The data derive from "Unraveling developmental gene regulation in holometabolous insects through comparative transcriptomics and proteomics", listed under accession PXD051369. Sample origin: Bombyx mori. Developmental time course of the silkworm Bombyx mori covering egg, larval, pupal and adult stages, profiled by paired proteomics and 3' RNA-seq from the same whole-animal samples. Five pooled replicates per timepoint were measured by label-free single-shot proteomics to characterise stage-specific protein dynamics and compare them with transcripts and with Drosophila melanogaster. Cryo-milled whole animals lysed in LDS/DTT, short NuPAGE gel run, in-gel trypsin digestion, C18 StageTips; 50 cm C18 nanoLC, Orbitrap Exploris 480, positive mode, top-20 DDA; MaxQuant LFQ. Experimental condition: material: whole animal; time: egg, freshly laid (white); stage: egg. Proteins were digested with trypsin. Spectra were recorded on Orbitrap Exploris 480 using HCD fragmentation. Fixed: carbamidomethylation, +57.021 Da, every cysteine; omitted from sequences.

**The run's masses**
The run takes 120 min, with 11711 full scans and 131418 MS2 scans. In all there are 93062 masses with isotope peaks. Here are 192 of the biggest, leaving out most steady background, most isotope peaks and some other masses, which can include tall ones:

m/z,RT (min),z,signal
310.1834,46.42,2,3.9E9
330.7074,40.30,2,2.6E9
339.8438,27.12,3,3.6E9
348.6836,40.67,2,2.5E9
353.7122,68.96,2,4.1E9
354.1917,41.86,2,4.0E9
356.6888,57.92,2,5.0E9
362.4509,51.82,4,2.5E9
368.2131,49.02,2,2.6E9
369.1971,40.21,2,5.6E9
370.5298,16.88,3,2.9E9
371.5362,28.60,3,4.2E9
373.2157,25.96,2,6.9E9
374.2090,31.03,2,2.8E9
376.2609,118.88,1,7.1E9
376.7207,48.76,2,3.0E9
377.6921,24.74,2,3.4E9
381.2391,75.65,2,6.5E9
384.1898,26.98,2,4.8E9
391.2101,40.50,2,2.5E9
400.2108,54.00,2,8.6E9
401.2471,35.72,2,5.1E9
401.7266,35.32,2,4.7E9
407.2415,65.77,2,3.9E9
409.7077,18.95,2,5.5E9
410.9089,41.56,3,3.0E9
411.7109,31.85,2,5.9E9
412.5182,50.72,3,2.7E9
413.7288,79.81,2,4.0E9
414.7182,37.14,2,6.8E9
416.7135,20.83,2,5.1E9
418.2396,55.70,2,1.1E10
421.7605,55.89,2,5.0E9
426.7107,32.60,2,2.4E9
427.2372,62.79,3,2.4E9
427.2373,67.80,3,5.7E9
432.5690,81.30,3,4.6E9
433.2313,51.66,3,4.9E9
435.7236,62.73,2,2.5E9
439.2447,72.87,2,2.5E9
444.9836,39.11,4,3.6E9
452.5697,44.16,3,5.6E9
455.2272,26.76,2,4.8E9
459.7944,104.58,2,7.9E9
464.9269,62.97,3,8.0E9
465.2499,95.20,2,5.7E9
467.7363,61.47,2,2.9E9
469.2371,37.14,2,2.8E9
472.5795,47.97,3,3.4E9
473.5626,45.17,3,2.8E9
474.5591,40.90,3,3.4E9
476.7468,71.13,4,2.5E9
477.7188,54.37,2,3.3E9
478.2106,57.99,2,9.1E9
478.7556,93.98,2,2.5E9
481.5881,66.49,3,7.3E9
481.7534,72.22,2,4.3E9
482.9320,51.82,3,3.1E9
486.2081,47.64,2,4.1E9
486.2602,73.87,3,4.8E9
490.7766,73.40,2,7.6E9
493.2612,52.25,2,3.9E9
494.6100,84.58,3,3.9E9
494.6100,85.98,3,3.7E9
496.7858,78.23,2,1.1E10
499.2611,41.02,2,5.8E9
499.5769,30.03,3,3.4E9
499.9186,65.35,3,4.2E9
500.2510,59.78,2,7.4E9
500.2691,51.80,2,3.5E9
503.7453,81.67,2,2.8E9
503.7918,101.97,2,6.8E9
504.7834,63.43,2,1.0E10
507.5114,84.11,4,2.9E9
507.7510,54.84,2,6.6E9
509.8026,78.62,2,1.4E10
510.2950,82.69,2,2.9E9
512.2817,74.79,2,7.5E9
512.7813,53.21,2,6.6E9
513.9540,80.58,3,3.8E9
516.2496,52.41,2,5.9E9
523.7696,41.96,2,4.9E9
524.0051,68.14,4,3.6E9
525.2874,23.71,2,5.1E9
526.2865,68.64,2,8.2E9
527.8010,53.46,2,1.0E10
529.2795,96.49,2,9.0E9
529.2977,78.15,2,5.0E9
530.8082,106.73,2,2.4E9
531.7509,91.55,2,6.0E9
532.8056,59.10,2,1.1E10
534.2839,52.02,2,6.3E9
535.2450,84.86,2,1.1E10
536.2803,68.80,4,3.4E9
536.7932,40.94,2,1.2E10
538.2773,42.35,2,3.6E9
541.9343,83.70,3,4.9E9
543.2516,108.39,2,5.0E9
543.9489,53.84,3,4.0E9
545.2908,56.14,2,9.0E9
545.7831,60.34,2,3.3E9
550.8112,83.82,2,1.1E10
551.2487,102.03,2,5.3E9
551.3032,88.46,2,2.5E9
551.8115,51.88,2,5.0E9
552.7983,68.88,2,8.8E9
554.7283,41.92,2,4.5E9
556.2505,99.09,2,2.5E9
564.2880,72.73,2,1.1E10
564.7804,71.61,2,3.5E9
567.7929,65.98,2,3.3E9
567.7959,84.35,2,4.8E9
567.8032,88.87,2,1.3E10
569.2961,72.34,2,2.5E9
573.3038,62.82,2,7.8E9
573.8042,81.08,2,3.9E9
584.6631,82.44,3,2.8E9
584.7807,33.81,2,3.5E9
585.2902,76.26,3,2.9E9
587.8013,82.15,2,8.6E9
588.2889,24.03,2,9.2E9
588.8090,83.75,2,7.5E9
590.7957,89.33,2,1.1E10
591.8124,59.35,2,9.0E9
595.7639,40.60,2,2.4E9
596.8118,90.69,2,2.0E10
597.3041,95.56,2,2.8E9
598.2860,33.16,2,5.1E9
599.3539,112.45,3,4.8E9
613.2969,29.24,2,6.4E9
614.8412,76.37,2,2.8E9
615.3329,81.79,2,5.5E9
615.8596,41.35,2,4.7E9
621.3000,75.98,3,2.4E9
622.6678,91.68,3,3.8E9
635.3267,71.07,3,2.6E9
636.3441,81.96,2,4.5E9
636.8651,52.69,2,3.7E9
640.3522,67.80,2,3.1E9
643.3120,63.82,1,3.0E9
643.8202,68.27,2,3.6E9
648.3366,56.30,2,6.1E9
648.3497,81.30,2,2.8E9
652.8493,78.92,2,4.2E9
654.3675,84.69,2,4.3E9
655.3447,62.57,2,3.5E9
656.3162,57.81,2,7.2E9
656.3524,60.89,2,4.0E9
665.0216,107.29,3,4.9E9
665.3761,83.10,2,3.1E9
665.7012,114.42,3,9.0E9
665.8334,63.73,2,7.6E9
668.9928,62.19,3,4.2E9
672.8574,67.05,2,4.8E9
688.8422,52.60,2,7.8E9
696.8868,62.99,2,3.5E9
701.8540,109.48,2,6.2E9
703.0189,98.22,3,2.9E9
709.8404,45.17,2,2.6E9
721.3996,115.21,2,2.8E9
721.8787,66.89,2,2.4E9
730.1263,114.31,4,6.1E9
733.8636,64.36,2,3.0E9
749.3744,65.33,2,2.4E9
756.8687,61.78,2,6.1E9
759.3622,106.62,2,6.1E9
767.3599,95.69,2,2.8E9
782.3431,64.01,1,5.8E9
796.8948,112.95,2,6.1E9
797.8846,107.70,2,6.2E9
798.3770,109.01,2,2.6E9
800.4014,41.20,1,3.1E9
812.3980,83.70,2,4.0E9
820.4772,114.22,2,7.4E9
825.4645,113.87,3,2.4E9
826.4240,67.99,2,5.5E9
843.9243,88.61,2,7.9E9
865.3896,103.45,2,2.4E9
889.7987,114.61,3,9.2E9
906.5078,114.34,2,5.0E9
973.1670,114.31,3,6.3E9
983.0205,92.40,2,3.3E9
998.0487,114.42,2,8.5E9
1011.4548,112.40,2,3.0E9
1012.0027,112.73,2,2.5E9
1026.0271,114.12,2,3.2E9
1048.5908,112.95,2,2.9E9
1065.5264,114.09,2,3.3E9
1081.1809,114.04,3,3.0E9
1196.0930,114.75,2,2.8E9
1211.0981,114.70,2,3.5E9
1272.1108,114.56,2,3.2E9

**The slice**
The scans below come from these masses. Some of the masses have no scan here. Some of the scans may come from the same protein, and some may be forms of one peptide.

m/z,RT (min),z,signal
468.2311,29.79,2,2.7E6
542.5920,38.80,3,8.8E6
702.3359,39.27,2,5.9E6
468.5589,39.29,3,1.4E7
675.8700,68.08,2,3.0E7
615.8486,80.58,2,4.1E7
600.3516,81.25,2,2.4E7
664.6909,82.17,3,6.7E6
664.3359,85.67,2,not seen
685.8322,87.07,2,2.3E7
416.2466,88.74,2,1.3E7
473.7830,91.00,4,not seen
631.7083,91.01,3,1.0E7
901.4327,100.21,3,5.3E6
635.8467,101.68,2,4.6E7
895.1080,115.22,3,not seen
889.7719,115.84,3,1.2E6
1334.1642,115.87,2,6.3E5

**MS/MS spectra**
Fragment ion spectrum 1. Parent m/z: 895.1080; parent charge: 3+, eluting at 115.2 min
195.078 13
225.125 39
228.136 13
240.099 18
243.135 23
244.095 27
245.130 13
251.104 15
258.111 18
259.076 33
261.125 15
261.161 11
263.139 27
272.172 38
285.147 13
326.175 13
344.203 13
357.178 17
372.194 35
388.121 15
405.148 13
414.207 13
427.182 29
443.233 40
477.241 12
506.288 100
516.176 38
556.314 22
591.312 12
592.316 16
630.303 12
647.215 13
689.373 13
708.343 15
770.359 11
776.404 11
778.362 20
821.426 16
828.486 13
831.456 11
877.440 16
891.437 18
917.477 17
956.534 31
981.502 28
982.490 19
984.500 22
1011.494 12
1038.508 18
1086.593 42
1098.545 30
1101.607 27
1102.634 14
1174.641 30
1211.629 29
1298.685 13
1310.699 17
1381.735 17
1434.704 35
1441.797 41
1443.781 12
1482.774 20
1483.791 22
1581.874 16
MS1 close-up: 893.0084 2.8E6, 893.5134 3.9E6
Proposed sequence: (-17.03)-QM(+15.99)EQMLDQVVTAVLNYLSDPHPR
Estimated probability: 0.99
Interpreted peaks: 506.288 y4; 272.172 y2; 516.176 b4; 259.076 b2; 1098.545 y9; 1211.629 y10; 984.500 y8; 1482.774 y13; 357.178 LDQ internal; 1310.699 y11; 1381.735 y12; 1581.874 y14; 821.426 y7; 388.121 b3; 708.343 y6; 405.148 M(+15.99)EQ internal; 647.215 b5; 245.130 y4-NH3++; 195.078 b2-CH4SO

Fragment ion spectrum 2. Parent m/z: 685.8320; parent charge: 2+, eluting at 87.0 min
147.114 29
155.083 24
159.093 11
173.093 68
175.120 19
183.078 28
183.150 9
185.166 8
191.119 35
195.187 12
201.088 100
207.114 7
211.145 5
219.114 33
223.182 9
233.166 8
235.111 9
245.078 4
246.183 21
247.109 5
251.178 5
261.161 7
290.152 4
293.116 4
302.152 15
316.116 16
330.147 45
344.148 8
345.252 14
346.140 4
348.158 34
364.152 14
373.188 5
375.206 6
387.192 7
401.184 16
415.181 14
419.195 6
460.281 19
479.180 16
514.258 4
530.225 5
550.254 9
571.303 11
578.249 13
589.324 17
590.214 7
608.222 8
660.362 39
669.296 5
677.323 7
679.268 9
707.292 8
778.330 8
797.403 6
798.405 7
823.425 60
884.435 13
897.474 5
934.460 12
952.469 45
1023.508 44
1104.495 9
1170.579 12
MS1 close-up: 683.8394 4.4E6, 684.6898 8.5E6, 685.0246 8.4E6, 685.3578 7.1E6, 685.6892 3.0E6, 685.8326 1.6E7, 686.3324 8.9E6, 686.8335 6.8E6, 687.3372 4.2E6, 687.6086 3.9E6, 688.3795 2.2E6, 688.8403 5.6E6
Proposed sequence: EAFAEYAEDVVK
Estimated probability: 0.99
Interpreted peaks: 201.088 b2; 173.093 a2; 823.425 y7; 952.469 y8; 330.147 b3-H2O; 1023.508 y9; 660.362 y6; 191.119 AF-CO internal; 348.158 b3; 219.114 AF internal; 147.114 y1; 183.078 b2-H2O; 246.183 y2; 460.281 y4; 589.324 y5; 401.184 b4-H2O; 316.116 AED internal; 479.180 YAED internal; 364.152 AEY internal; 345.252 y3; 934.460 y8-H2O; 1170.579 y10; 235.111 YA internal; 344.148 EDV internal; 677.323 parent-NH3++; 207.114 YA-CO internal; 419.195 b4; 530.225 b5-H2O; 346.140 AEY-H2O internal; 245.078 ED internal; 290.152 AFA internal; 293.116 EY internal

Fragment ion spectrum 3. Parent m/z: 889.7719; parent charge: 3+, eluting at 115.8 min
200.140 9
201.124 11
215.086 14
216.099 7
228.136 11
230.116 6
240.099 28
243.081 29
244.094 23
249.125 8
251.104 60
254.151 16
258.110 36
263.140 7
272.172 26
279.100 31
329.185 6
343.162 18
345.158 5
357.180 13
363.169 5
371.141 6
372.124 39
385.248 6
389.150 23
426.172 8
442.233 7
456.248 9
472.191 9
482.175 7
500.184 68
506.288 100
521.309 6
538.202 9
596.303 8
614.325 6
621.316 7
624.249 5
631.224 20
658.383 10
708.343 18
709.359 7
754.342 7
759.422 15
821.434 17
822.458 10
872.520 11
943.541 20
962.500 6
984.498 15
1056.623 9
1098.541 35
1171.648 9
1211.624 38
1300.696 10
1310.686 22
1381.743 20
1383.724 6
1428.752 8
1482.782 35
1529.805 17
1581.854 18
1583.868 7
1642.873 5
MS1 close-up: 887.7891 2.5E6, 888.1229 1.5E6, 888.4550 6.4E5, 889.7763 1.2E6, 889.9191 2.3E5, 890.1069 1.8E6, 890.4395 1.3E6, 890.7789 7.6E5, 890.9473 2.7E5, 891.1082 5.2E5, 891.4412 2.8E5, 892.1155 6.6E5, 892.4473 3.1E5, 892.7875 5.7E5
Compared with scan 1, the neutral mass is about 16.01 Da lighter. The peaks in common include scan 1's y7, y8, y9, y10, y11, y12, y13 and y14.
Proposed sequence: (-17.03)-QMEQMLDQVVTAVLNYLSDPHPR
Estimated probability: 0.99
Interpreted peaks: 506.288 y4; 500.184 b4; 372.124 b3; 1211.624 y10; 258.110 EQ internal; 1098.541 y9; 1482.782 y13; 243.081 b2; 240.099 EQ-H2O internal; 272.172 y2; 389.150 MEQ internal; 244.094 DQ internal; 1310.686 y11; 631.224 b5; 1381.743 y12; 343.162 DQV internal; 1581.854 y14; 708.343 y6; 821.434 y7; 984.498 y8; 215.086 a2; 357.180 LDQ internal; 228.136 QV internal; 201.124 VT internal; 200.140 QV-CO internal; 456.248 LDQV internal; 472.191 a4; 482.175 b4-H2O; 442.233 DQVV internal; 621.316 y5; 216.099 DQ-CO internal; 962.500 y17++; 230.116 EQ-CO internal; 385.248 TAVL internal; 371.141 MEQ-H2O internal
Likely co-fragmented peptide: DYFTNLASLLTQEDIALTHFNLK [z=3] - 279.100 b2; 426.172 b3; 521.309 y4; 754.342 b6; 759.422 y6; 943.541 y8; 1056.623 y9; 1171.648 y10; 1300.696 y11; 1428.752 y12; 1529.805 y13

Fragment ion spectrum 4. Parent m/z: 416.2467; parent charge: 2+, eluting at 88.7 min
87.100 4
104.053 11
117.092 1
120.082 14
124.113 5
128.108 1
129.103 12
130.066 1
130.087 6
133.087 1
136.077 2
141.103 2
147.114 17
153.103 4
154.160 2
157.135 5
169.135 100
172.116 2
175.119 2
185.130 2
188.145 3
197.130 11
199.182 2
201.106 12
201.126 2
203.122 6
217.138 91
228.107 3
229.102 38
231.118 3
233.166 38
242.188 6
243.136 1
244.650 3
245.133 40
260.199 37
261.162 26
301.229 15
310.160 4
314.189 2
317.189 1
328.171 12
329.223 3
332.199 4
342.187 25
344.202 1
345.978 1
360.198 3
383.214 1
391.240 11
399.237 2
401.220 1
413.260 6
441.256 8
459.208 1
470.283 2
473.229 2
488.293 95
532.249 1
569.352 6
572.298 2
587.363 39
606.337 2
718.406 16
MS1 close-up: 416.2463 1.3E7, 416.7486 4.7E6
Proposed sequence: LMVPMLK
Estimated probability: 0.99
Interpreted peaks: 169.135 VP-CO internal; 488.293 y4; 217.138 a2; 245.133 b2; 587.363 y5; 229.102 PM internal; 260.199 y2; 342.187 PML internal; 147.114 y1; 718.406 y6; 201.106 PM-CO internal; 129.103 y1-H2O; 328.171 MVP internal; 104.053 imm(M); 197.130 VP internal; 391.240 y3; 441.256 b4; 203.122 MV-CO internal; 413.260 a4; 130.087 y1-NH3; 242.188 y2-H2O; 231.118 MV internal; 244.650 y4++; 470.283 y4-H2O; 572.298 b5; 344.202 b3

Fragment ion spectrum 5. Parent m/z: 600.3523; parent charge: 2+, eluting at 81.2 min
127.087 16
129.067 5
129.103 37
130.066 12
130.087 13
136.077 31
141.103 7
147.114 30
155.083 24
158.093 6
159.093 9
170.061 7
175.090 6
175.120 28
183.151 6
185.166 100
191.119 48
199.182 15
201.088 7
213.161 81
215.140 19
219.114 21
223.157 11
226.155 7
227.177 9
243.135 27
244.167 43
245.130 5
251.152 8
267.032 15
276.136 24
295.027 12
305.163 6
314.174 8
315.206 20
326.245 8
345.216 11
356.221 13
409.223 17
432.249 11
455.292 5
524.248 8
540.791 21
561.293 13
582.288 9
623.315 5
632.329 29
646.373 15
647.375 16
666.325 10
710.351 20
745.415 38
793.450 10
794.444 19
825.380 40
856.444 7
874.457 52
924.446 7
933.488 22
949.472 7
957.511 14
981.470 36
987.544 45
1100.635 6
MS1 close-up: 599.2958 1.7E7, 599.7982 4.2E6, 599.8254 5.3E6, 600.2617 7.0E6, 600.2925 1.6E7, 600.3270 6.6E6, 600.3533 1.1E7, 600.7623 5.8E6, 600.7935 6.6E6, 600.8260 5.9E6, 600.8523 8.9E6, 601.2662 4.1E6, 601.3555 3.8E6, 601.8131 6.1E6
Proposed sequence: VLIELAESTPK
Estimated probability: 0.99
Interpreted peaks: 185.166 a2; 213.161 b2; 874.457 y8; 987.544 y9; 244.167 y2; 745.415 y7; 129.103 y1-H2O; 147.114 y1; 632.329 y6; 561.293 y5; 356.221 LIE internal; 130.087 y1-NH3; 432.249 y4; 345.216 y3; 314.174 ELA internal; 326.245 b3; 226.155 y2-H2O; 856.444 y8-H2O; 1100.635 y10; 455.292 b4

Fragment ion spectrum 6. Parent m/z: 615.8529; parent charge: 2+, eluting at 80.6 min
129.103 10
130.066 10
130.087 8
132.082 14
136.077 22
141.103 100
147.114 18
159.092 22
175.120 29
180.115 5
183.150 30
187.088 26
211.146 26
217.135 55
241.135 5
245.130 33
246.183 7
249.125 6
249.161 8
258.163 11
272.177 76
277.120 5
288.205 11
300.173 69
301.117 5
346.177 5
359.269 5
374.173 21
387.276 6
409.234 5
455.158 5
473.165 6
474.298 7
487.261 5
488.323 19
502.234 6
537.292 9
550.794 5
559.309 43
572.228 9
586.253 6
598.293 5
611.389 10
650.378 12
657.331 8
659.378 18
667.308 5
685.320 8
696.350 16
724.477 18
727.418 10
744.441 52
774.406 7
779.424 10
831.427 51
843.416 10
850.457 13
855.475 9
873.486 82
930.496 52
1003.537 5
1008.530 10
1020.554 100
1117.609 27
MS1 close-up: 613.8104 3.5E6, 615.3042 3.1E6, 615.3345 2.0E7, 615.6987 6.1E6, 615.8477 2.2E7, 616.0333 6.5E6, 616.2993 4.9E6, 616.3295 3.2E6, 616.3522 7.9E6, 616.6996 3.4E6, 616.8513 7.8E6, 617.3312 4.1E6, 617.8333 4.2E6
Proposed sequence: LPFEQQTVLR
Estimated probability: 0.90
Interpreted peaks: 1020.554 y8; 873.486 y7; 744.441 y6; 559.309 y9++; 183.150 a2; 175.120 y1; 1117.609 y9; 211.146 b2; 374.173 PFE internal; 488.323 y4; 288.205 y2; 727.418 y6-NH3; 855.475 y7-H2O; 387.276 y3; 502.234 PFEQ internal; 487.261 b4; 1003.537 y8-NH3; 550.794 y9-NH3++; 598.293 b5-NH3

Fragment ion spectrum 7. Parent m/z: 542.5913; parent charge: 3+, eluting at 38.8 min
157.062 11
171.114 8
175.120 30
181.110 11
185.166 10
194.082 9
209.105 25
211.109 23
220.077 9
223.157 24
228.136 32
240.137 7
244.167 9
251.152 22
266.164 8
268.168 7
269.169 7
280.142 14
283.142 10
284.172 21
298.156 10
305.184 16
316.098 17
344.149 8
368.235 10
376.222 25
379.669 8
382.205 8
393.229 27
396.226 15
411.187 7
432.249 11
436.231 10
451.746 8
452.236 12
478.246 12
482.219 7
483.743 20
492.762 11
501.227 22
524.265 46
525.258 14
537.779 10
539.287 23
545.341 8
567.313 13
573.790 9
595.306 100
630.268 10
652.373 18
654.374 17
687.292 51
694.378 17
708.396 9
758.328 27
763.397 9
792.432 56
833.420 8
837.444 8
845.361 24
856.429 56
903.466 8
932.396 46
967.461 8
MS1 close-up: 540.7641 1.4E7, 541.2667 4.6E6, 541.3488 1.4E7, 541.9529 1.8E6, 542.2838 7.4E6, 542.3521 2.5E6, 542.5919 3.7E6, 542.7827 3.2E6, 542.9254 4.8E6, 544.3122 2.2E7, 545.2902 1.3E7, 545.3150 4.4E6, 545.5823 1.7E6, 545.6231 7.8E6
Proposed sequence: HAALMAVSSAGEGCHK
Estimated probability: 0.99
Interpreted peaks: 595.306 b6; 687.292 y6; 932.396 y9; 524.265 b5; 393.229 b4; 758.328 y7; 209.105 b2; 845.361 y8; 501.227 y4; 284.172 y2; 694.378 b7; 280.142 b3; 567.313 a6; 181.110 a2; 298.156 b6++; 630.268 y5; 763.397 b8-H2O; 266.164 y2-H2O; 379.669 y7++; 382.205 b8-H2O++; 171.114 AV internal; 344.149 y6++

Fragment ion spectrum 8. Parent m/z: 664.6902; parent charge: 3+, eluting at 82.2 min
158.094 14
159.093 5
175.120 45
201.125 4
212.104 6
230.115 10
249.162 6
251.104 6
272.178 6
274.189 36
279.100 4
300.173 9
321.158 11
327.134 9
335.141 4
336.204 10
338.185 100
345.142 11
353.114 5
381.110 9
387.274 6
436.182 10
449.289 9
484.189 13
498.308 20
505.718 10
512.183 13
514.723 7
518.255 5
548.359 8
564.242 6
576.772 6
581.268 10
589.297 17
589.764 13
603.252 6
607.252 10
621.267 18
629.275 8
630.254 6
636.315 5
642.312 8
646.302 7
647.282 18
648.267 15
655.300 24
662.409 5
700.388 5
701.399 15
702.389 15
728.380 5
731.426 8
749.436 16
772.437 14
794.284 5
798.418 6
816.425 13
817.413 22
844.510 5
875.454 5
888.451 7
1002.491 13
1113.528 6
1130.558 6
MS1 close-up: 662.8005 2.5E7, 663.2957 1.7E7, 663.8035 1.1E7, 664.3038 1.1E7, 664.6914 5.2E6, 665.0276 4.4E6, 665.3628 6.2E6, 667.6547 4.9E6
Proposed sequence: VVHLVNSIQNADIAEDVR
Estimated probability: 0.99
Interpreted peaks: 175.120 y1; 274.189 y2; 817.413 y7; 589.297 y5; 749.436 b7; 702.389 y6; 158.094 y1-NH3; 1002.491 y9; 336.204 b3; 449.289 b4; 731.426 b7-H2O; 548.359 b5; 888.451 y8; 1113.528 y10-NH3; 1130.558 y10; 844.510 b8-H2O; 518.255 y4; 662.409 b6

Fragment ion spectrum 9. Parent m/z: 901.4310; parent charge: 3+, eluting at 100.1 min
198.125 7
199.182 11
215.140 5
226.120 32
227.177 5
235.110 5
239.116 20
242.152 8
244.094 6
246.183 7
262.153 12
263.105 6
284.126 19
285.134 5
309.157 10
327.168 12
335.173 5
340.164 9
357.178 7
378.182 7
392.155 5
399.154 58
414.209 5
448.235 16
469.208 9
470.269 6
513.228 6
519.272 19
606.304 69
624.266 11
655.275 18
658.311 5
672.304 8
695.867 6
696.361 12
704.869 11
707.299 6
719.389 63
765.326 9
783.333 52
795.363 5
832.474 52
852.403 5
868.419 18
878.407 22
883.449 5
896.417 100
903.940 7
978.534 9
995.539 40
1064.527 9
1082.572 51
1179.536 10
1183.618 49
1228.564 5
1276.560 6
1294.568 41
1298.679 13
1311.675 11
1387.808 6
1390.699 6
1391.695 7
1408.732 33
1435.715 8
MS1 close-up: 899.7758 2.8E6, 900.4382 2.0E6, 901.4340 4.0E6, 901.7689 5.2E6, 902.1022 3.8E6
Proposed sequence: THTEGEQLPADDPQTSYLISAWSR
Estimated probability: 0.99
Interpreted peaks: 896.417 b8; 606.304 y5; 719.389 y6; 399.154 PADD internal; 783.333 b7; 832.474 y7; 1082.572 y9; 1183.618 y10; 1294.568 b12; 995.539 y8; 1408.732 y12; 226.120 PQ internal; 878.407 b8-H2O; 239.116 b2; 519.272 y4; 284.126 PAD internal; 655.275 b6; 868.419 a8; 448.235 y3; 696.361 y12-NH3++; 262.153 y2; 327.168 PQT internal; 199.182 LI-CO internal; 704.869 y12++; 624.266 PADDPQ internal; 1311.675 y11; 309.157 PQT-H2O internal; 1179.536 b11; 340.164 b3; 765.326 b7-H2O; 469.208 b4; 242.152 QL internal; 1391.695 y12-NH3; 903.940 y16++; 198.125 PQ-CO internal; 695.867 y12-H2O++; 1276.560 b12-H2O; 235.110 b4++; 227.177 LI internal

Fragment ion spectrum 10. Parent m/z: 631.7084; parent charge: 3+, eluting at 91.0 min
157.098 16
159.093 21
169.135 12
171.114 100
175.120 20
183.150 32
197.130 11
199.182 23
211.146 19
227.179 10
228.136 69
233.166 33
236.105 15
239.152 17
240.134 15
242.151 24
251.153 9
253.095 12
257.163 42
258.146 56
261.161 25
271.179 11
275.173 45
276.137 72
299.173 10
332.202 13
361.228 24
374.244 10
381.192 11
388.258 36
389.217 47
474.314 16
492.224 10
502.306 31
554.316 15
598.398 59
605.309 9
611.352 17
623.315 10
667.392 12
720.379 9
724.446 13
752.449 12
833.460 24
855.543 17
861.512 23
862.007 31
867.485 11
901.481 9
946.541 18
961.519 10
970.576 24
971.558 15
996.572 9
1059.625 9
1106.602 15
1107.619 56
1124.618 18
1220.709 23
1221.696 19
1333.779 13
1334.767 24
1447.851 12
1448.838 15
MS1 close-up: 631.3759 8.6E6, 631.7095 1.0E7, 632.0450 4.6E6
Proposed sequence: AVGAFILLHDKEPIIQK with an M+1 precursor
Estimated probability: 0.99
Interpreted peaks: 171.114 b2; 276.137 GAF internal; 228.136 b3; 598.398 y5; 1107.619 y9; 258.146 y2-NH3; 275.173 y2; 257.163 y2-H2O; 388.258 y3; 862.007 y15++ isotope; 970.576 y8; 861.512 y15++; 1220.709 y10; 855.543 y7; 554.316 y9++; 1333.779 y11; 332.202 AFI internal; 667.392 y11++; 381.192 HDK internal; 271.179 a4; 374.244 FIL internal; 299.173 b4

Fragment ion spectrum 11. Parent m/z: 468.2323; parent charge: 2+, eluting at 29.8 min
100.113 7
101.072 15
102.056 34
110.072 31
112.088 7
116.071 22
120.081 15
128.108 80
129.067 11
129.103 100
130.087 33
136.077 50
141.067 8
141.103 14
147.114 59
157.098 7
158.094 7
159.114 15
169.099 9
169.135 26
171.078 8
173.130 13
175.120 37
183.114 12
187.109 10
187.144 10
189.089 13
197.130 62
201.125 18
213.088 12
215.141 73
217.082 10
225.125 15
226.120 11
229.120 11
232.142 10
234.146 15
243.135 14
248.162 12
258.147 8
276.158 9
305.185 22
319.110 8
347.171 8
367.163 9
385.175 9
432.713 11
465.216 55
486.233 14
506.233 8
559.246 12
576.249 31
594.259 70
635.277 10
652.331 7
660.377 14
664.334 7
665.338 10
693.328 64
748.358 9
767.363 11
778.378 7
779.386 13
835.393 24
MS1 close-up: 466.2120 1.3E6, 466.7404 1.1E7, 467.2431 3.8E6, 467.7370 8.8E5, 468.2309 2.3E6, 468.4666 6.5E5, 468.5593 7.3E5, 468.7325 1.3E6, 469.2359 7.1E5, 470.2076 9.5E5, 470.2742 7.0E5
Proposed sequence: ELVECGTK
Estimated probability: 0.99
Interpreted peaks: 129.103 y1-H2O; 215.141 a2; 594.259 y5; 693.328 y6; 147.114 y1; 465.216 y4; 102.056 a1; 130.087 y1-NH3; 576.249 y5-H2O; 305.185 y3; 225.125 b2-H2O; 243.135 b2; 248.162 y2; 319.110 CGT internal; 347.171 y6++

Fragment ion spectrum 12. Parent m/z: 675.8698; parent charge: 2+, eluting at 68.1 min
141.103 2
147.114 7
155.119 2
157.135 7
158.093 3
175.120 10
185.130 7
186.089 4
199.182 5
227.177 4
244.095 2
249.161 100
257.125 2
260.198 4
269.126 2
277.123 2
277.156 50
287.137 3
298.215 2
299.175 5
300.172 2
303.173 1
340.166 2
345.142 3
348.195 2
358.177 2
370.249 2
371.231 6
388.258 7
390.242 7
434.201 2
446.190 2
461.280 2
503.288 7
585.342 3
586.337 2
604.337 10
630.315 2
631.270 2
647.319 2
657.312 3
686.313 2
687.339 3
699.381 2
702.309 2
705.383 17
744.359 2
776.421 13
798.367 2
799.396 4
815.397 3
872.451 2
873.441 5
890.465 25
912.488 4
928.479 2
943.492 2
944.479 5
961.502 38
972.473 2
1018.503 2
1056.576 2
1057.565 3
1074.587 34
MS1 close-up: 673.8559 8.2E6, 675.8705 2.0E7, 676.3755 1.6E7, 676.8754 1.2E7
Proposed sequence: YIIANATTDQLK
Estimated probability: 0.99
Interpreted peaks: 249.161 a2; 277.156 b2; 961.502 y9; 1074.587 y10; 890.465 y8; 705.383 y6; 776.421 y7; 604.337 y5; 388.258 y3; 147.114 y1; 157.135 IA-CO internal; 390.242 b3; 503.288 y4; 185.130 IA internal; 371.231 y3-NH3; 944.479 y9-NH3; 199.182 II-CO internal; 873.441 y8-NH3; 299.175 IAN internal; 186.089 AN internal; 260.198 y2; 227.177 II internal; 345.142 TDQ internal; 158.093 AN-CO internal; 1057.565 y10-NH3; 287.137 NAT internal; 943.492 y9-H2O; 244.095 DQ internal; 269.126 NAT-H2O internal; 1056.576 y10-H2O; 446.190 TTDQ internal; 257.125 ANA internal; 370.249 y3-H2O; 872.451 y8-H2O; 358.177 ANAT internal; 461.280 b4; 298.215 IIA internal

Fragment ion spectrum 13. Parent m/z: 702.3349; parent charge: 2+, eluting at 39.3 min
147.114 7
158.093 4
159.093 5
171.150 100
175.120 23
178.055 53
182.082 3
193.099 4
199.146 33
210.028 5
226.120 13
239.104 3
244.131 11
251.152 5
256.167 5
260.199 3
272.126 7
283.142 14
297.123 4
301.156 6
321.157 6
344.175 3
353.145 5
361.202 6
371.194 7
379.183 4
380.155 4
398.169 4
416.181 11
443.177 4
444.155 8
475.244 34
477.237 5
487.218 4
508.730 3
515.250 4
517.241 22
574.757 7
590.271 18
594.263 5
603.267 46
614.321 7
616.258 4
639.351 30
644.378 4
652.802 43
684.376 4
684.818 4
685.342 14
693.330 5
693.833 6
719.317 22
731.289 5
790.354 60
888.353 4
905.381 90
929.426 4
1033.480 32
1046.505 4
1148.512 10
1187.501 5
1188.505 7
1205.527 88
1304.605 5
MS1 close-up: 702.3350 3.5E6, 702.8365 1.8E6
Proposed sequence: VVGDKDAEDNWR
Estimated probability: 0.99
Interpreted peaks: 171.150 a2; 905.381 y7; 1205.527 y10; 790.354 y6; 603.267 y10++; 652.802 y11++; 475.244 y3; 199.146 b2; 1033.480 y8; 175.120 y1; 719.317 y5; 517.241 y8++; 590.271 y4; 416.181 GDKD internal; 244.131 DK internal; 1148.512 y9; 272.126 VGD internal; 574.757 y9++; 1188.505 y10-NH3; 371.194 b4; 614.321 b6; 361.202 y2; 301.156 GDK internal; 693.833 parent-H2O++ isotope; 256.167 b3; 159.093 imm(W); 594.263 y10-H2O++; 1304.605 y11; 693.330 parent-H2O++; 1187.501 y10-H2O; 929.426 b9; 888.353 y7-NH3; 158.093 y1-NH3; 508.730 y8-NH3++; 344.175 y2-NH3

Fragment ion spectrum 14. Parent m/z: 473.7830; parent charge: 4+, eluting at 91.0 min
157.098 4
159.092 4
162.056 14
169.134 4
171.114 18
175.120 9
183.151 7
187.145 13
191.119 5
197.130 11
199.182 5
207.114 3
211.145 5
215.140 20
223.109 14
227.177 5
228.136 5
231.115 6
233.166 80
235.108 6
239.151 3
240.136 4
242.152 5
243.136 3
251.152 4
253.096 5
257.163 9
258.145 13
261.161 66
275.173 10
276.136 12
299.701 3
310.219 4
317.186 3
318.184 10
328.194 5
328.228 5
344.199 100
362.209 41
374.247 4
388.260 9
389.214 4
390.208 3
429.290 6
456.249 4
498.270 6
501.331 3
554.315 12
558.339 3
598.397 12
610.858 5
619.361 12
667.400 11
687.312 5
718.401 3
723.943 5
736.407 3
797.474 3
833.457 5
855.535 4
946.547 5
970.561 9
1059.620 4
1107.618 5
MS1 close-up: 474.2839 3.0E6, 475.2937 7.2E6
Proposed sequence: AVGAFILLHDKEPIIQK
Estimated probability: 0.99
Interpreted peaks: 171.114 b2; 258.145 y2-NH3; 554.315 y9++; 598.397 y5; 667.400 y11++; 275.173 y2; 388.260 y3; 257.163 y2-H2O; 970.561 y8; 228.136 b3; 723.943 y12++; 610.858 y10++; 1107.618 y9; 855.535 y7; 299.701 y5++; 797.474 y13++

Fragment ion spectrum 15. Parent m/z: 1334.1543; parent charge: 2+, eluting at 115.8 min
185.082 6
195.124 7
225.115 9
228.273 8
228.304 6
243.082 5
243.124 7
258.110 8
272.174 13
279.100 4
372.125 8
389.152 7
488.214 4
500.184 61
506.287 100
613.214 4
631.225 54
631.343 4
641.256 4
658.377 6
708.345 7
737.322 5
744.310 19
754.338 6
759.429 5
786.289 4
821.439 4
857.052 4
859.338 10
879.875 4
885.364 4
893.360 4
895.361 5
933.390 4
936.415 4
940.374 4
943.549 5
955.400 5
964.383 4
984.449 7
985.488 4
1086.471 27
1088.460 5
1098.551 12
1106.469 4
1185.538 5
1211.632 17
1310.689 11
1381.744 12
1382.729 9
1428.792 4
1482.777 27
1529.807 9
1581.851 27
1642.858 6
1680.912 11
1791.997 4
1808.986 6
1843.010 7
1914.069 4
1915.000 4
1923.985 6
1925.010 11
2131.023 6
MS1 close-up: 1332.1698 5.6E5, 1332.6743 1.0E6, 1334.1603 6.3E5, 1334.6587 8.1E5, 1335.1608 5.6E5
Same neutral mass as scan 3, at another charge and at about the same time. Shared peaks include scan 3's y6, y7, y9, y10, y11, y12, y13 and y14.
Proposed sequence: (-17.03)-QMEQMLDQVVTAVLNYLSDPHPR
Estimated probability: 0.99
Interpreted peaks: 506.287 y4; 500.184 b4; 631.225 b5; 1581.851 y14; 1482.777 y13; 1086.471 b9; 744.310 b6; 1211.632 y10; 272.174 y2; 1381.744 y12; 1098.551 y9; 1310.689 y11; 1680.912 y15; 859.338 b7; 372.125 b3; 258.110 EQ internal; 708.345 y6; 389.152 MEQ internal; 1808.986 y16; 1923.985 y17; 1185.538 b10; 243.082 b2; 821.439 y7; 613.214 b5-H2O

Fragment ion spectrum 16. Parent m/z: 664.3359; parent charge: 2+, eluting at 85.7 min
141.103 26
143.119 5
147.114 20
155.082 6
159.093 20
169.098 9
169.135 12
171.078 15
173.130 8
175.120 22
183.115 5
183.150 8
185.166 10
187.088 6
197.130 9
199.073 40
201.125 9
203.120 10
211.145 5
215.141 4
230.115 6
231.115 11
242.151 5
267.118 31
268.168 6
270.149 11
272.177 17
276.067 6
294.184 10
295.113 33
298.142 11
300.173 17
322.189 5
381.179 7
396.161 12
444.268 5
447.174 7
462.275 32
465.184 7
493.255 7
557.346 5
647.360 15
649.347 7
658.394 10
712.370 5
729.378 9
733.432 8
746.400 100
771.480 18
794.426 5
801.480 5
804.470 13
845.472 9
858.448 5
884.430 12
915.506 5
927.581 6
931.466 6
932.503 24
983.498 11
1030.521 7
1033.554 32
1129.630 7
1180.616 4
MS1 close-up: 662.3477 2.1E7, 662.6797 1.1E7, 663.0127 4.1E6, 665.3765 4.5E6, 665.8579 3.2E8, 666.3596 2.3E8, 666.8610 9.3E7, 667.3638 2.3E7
Proposed sequence: M(+15.99)FTSVPGVFGNR
Estimated probability: 0.90
Interpreted peaks: 746.400 y7; 295.113 b2; 1033.554 y10; 267.118 a2; 932.503 y9; 175.120 y1; 396.161 b3; 231.115 b2-CH4SO; 729.378 y7-NH3; 845.472 y8; 493.255 y4; 649.347 y6; 465.184 b4-H2O; 1180.616 y11

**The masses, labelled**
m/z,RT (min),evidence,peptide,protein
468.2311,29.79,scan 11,ELVECGTK,TOG domain-containing protein (A0A8R2M1S6)
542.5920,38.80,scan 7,HAALMAVSSAGEGCHK,TOG domain-containing protein (A0A8R2M1S6)
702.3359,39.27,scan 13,VVGDKDAEDNWR,TOG domain-containing protein (A0A8R2M1S6)
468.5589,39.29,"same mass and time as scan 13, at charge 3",VVGDKDAEDNWR,TOG domain-containing protein (A0A8R2M1S6)
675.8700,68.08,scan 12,YIIANATTDQLK,TOG domain-containing protein (A0A8R2M1S6)
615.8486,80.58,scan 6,LPFEQQTVLR,TOG domain-containing protein (A0A8R2M1S6)
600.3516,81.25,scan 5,VLIELAESTPK,TOG domain-containing protein (A0A8R2M1S6)
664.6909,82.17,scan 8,VVHLVNSIQNADIAEDVR,TOG domain-containing protein (A0A8R2M1S6)
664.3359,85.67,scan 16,M(+15.99)FTSVPGVFGNR,TOG domain-containing protein (A0A8R2M1S6)
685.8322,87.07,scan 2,EAFAEYAEDVVK,TOG domain-containing protein (A0A8R2M1S6)
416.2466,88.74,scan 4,LMVPMLK,TOG domain-containing protein (A0A8R2M1S6)
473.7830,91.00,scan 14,AVGAFILLHDKEPIIQK,TOG domain-containing protein (A0A8R2M1S6)
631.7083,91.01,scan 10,AVGAFILLHDKEPIIQK with an M+1 precursor,TOG domain-containing protein (A0A8R2M1S6)
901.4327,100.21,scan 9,THTEGEQLPADDPQTSYLISAWSR,TOG domain-containing protein (A0A8R2M1S6)
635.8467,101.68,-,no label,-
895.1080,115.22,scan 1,(-17.03)-QM(+15.99)EQMLDQVVTAVLNYLSDPHPR,TOG domain-containing protein (A0A8R2M1S6)
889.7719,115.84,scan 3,(-17.03)-QMEQMLDQVVTAVLNYLSDPHPR,TOG domain-containing protein (A0A8R2M1S6)
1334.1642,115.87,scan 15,(-17.03)-QMEQMLDQVVTAVLNYLSDPHPR,TOG domain-containing protein (A0A8R2M1S6)

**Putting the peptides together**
- Scans 1, 2, 3, 4, 5, 6, 7, 8, 9, 10, 11, 12, 13, 14, 15 and 16: 13 peptides of TOG domain-containing protein (A0A8R2M1S6). These scans cover residues 39-56, 78-87, 151-162, 193-209, 237-247, 263-274, 375-413, 498-505, 539-550, 586-609 and 693-711 of its 1094 residues.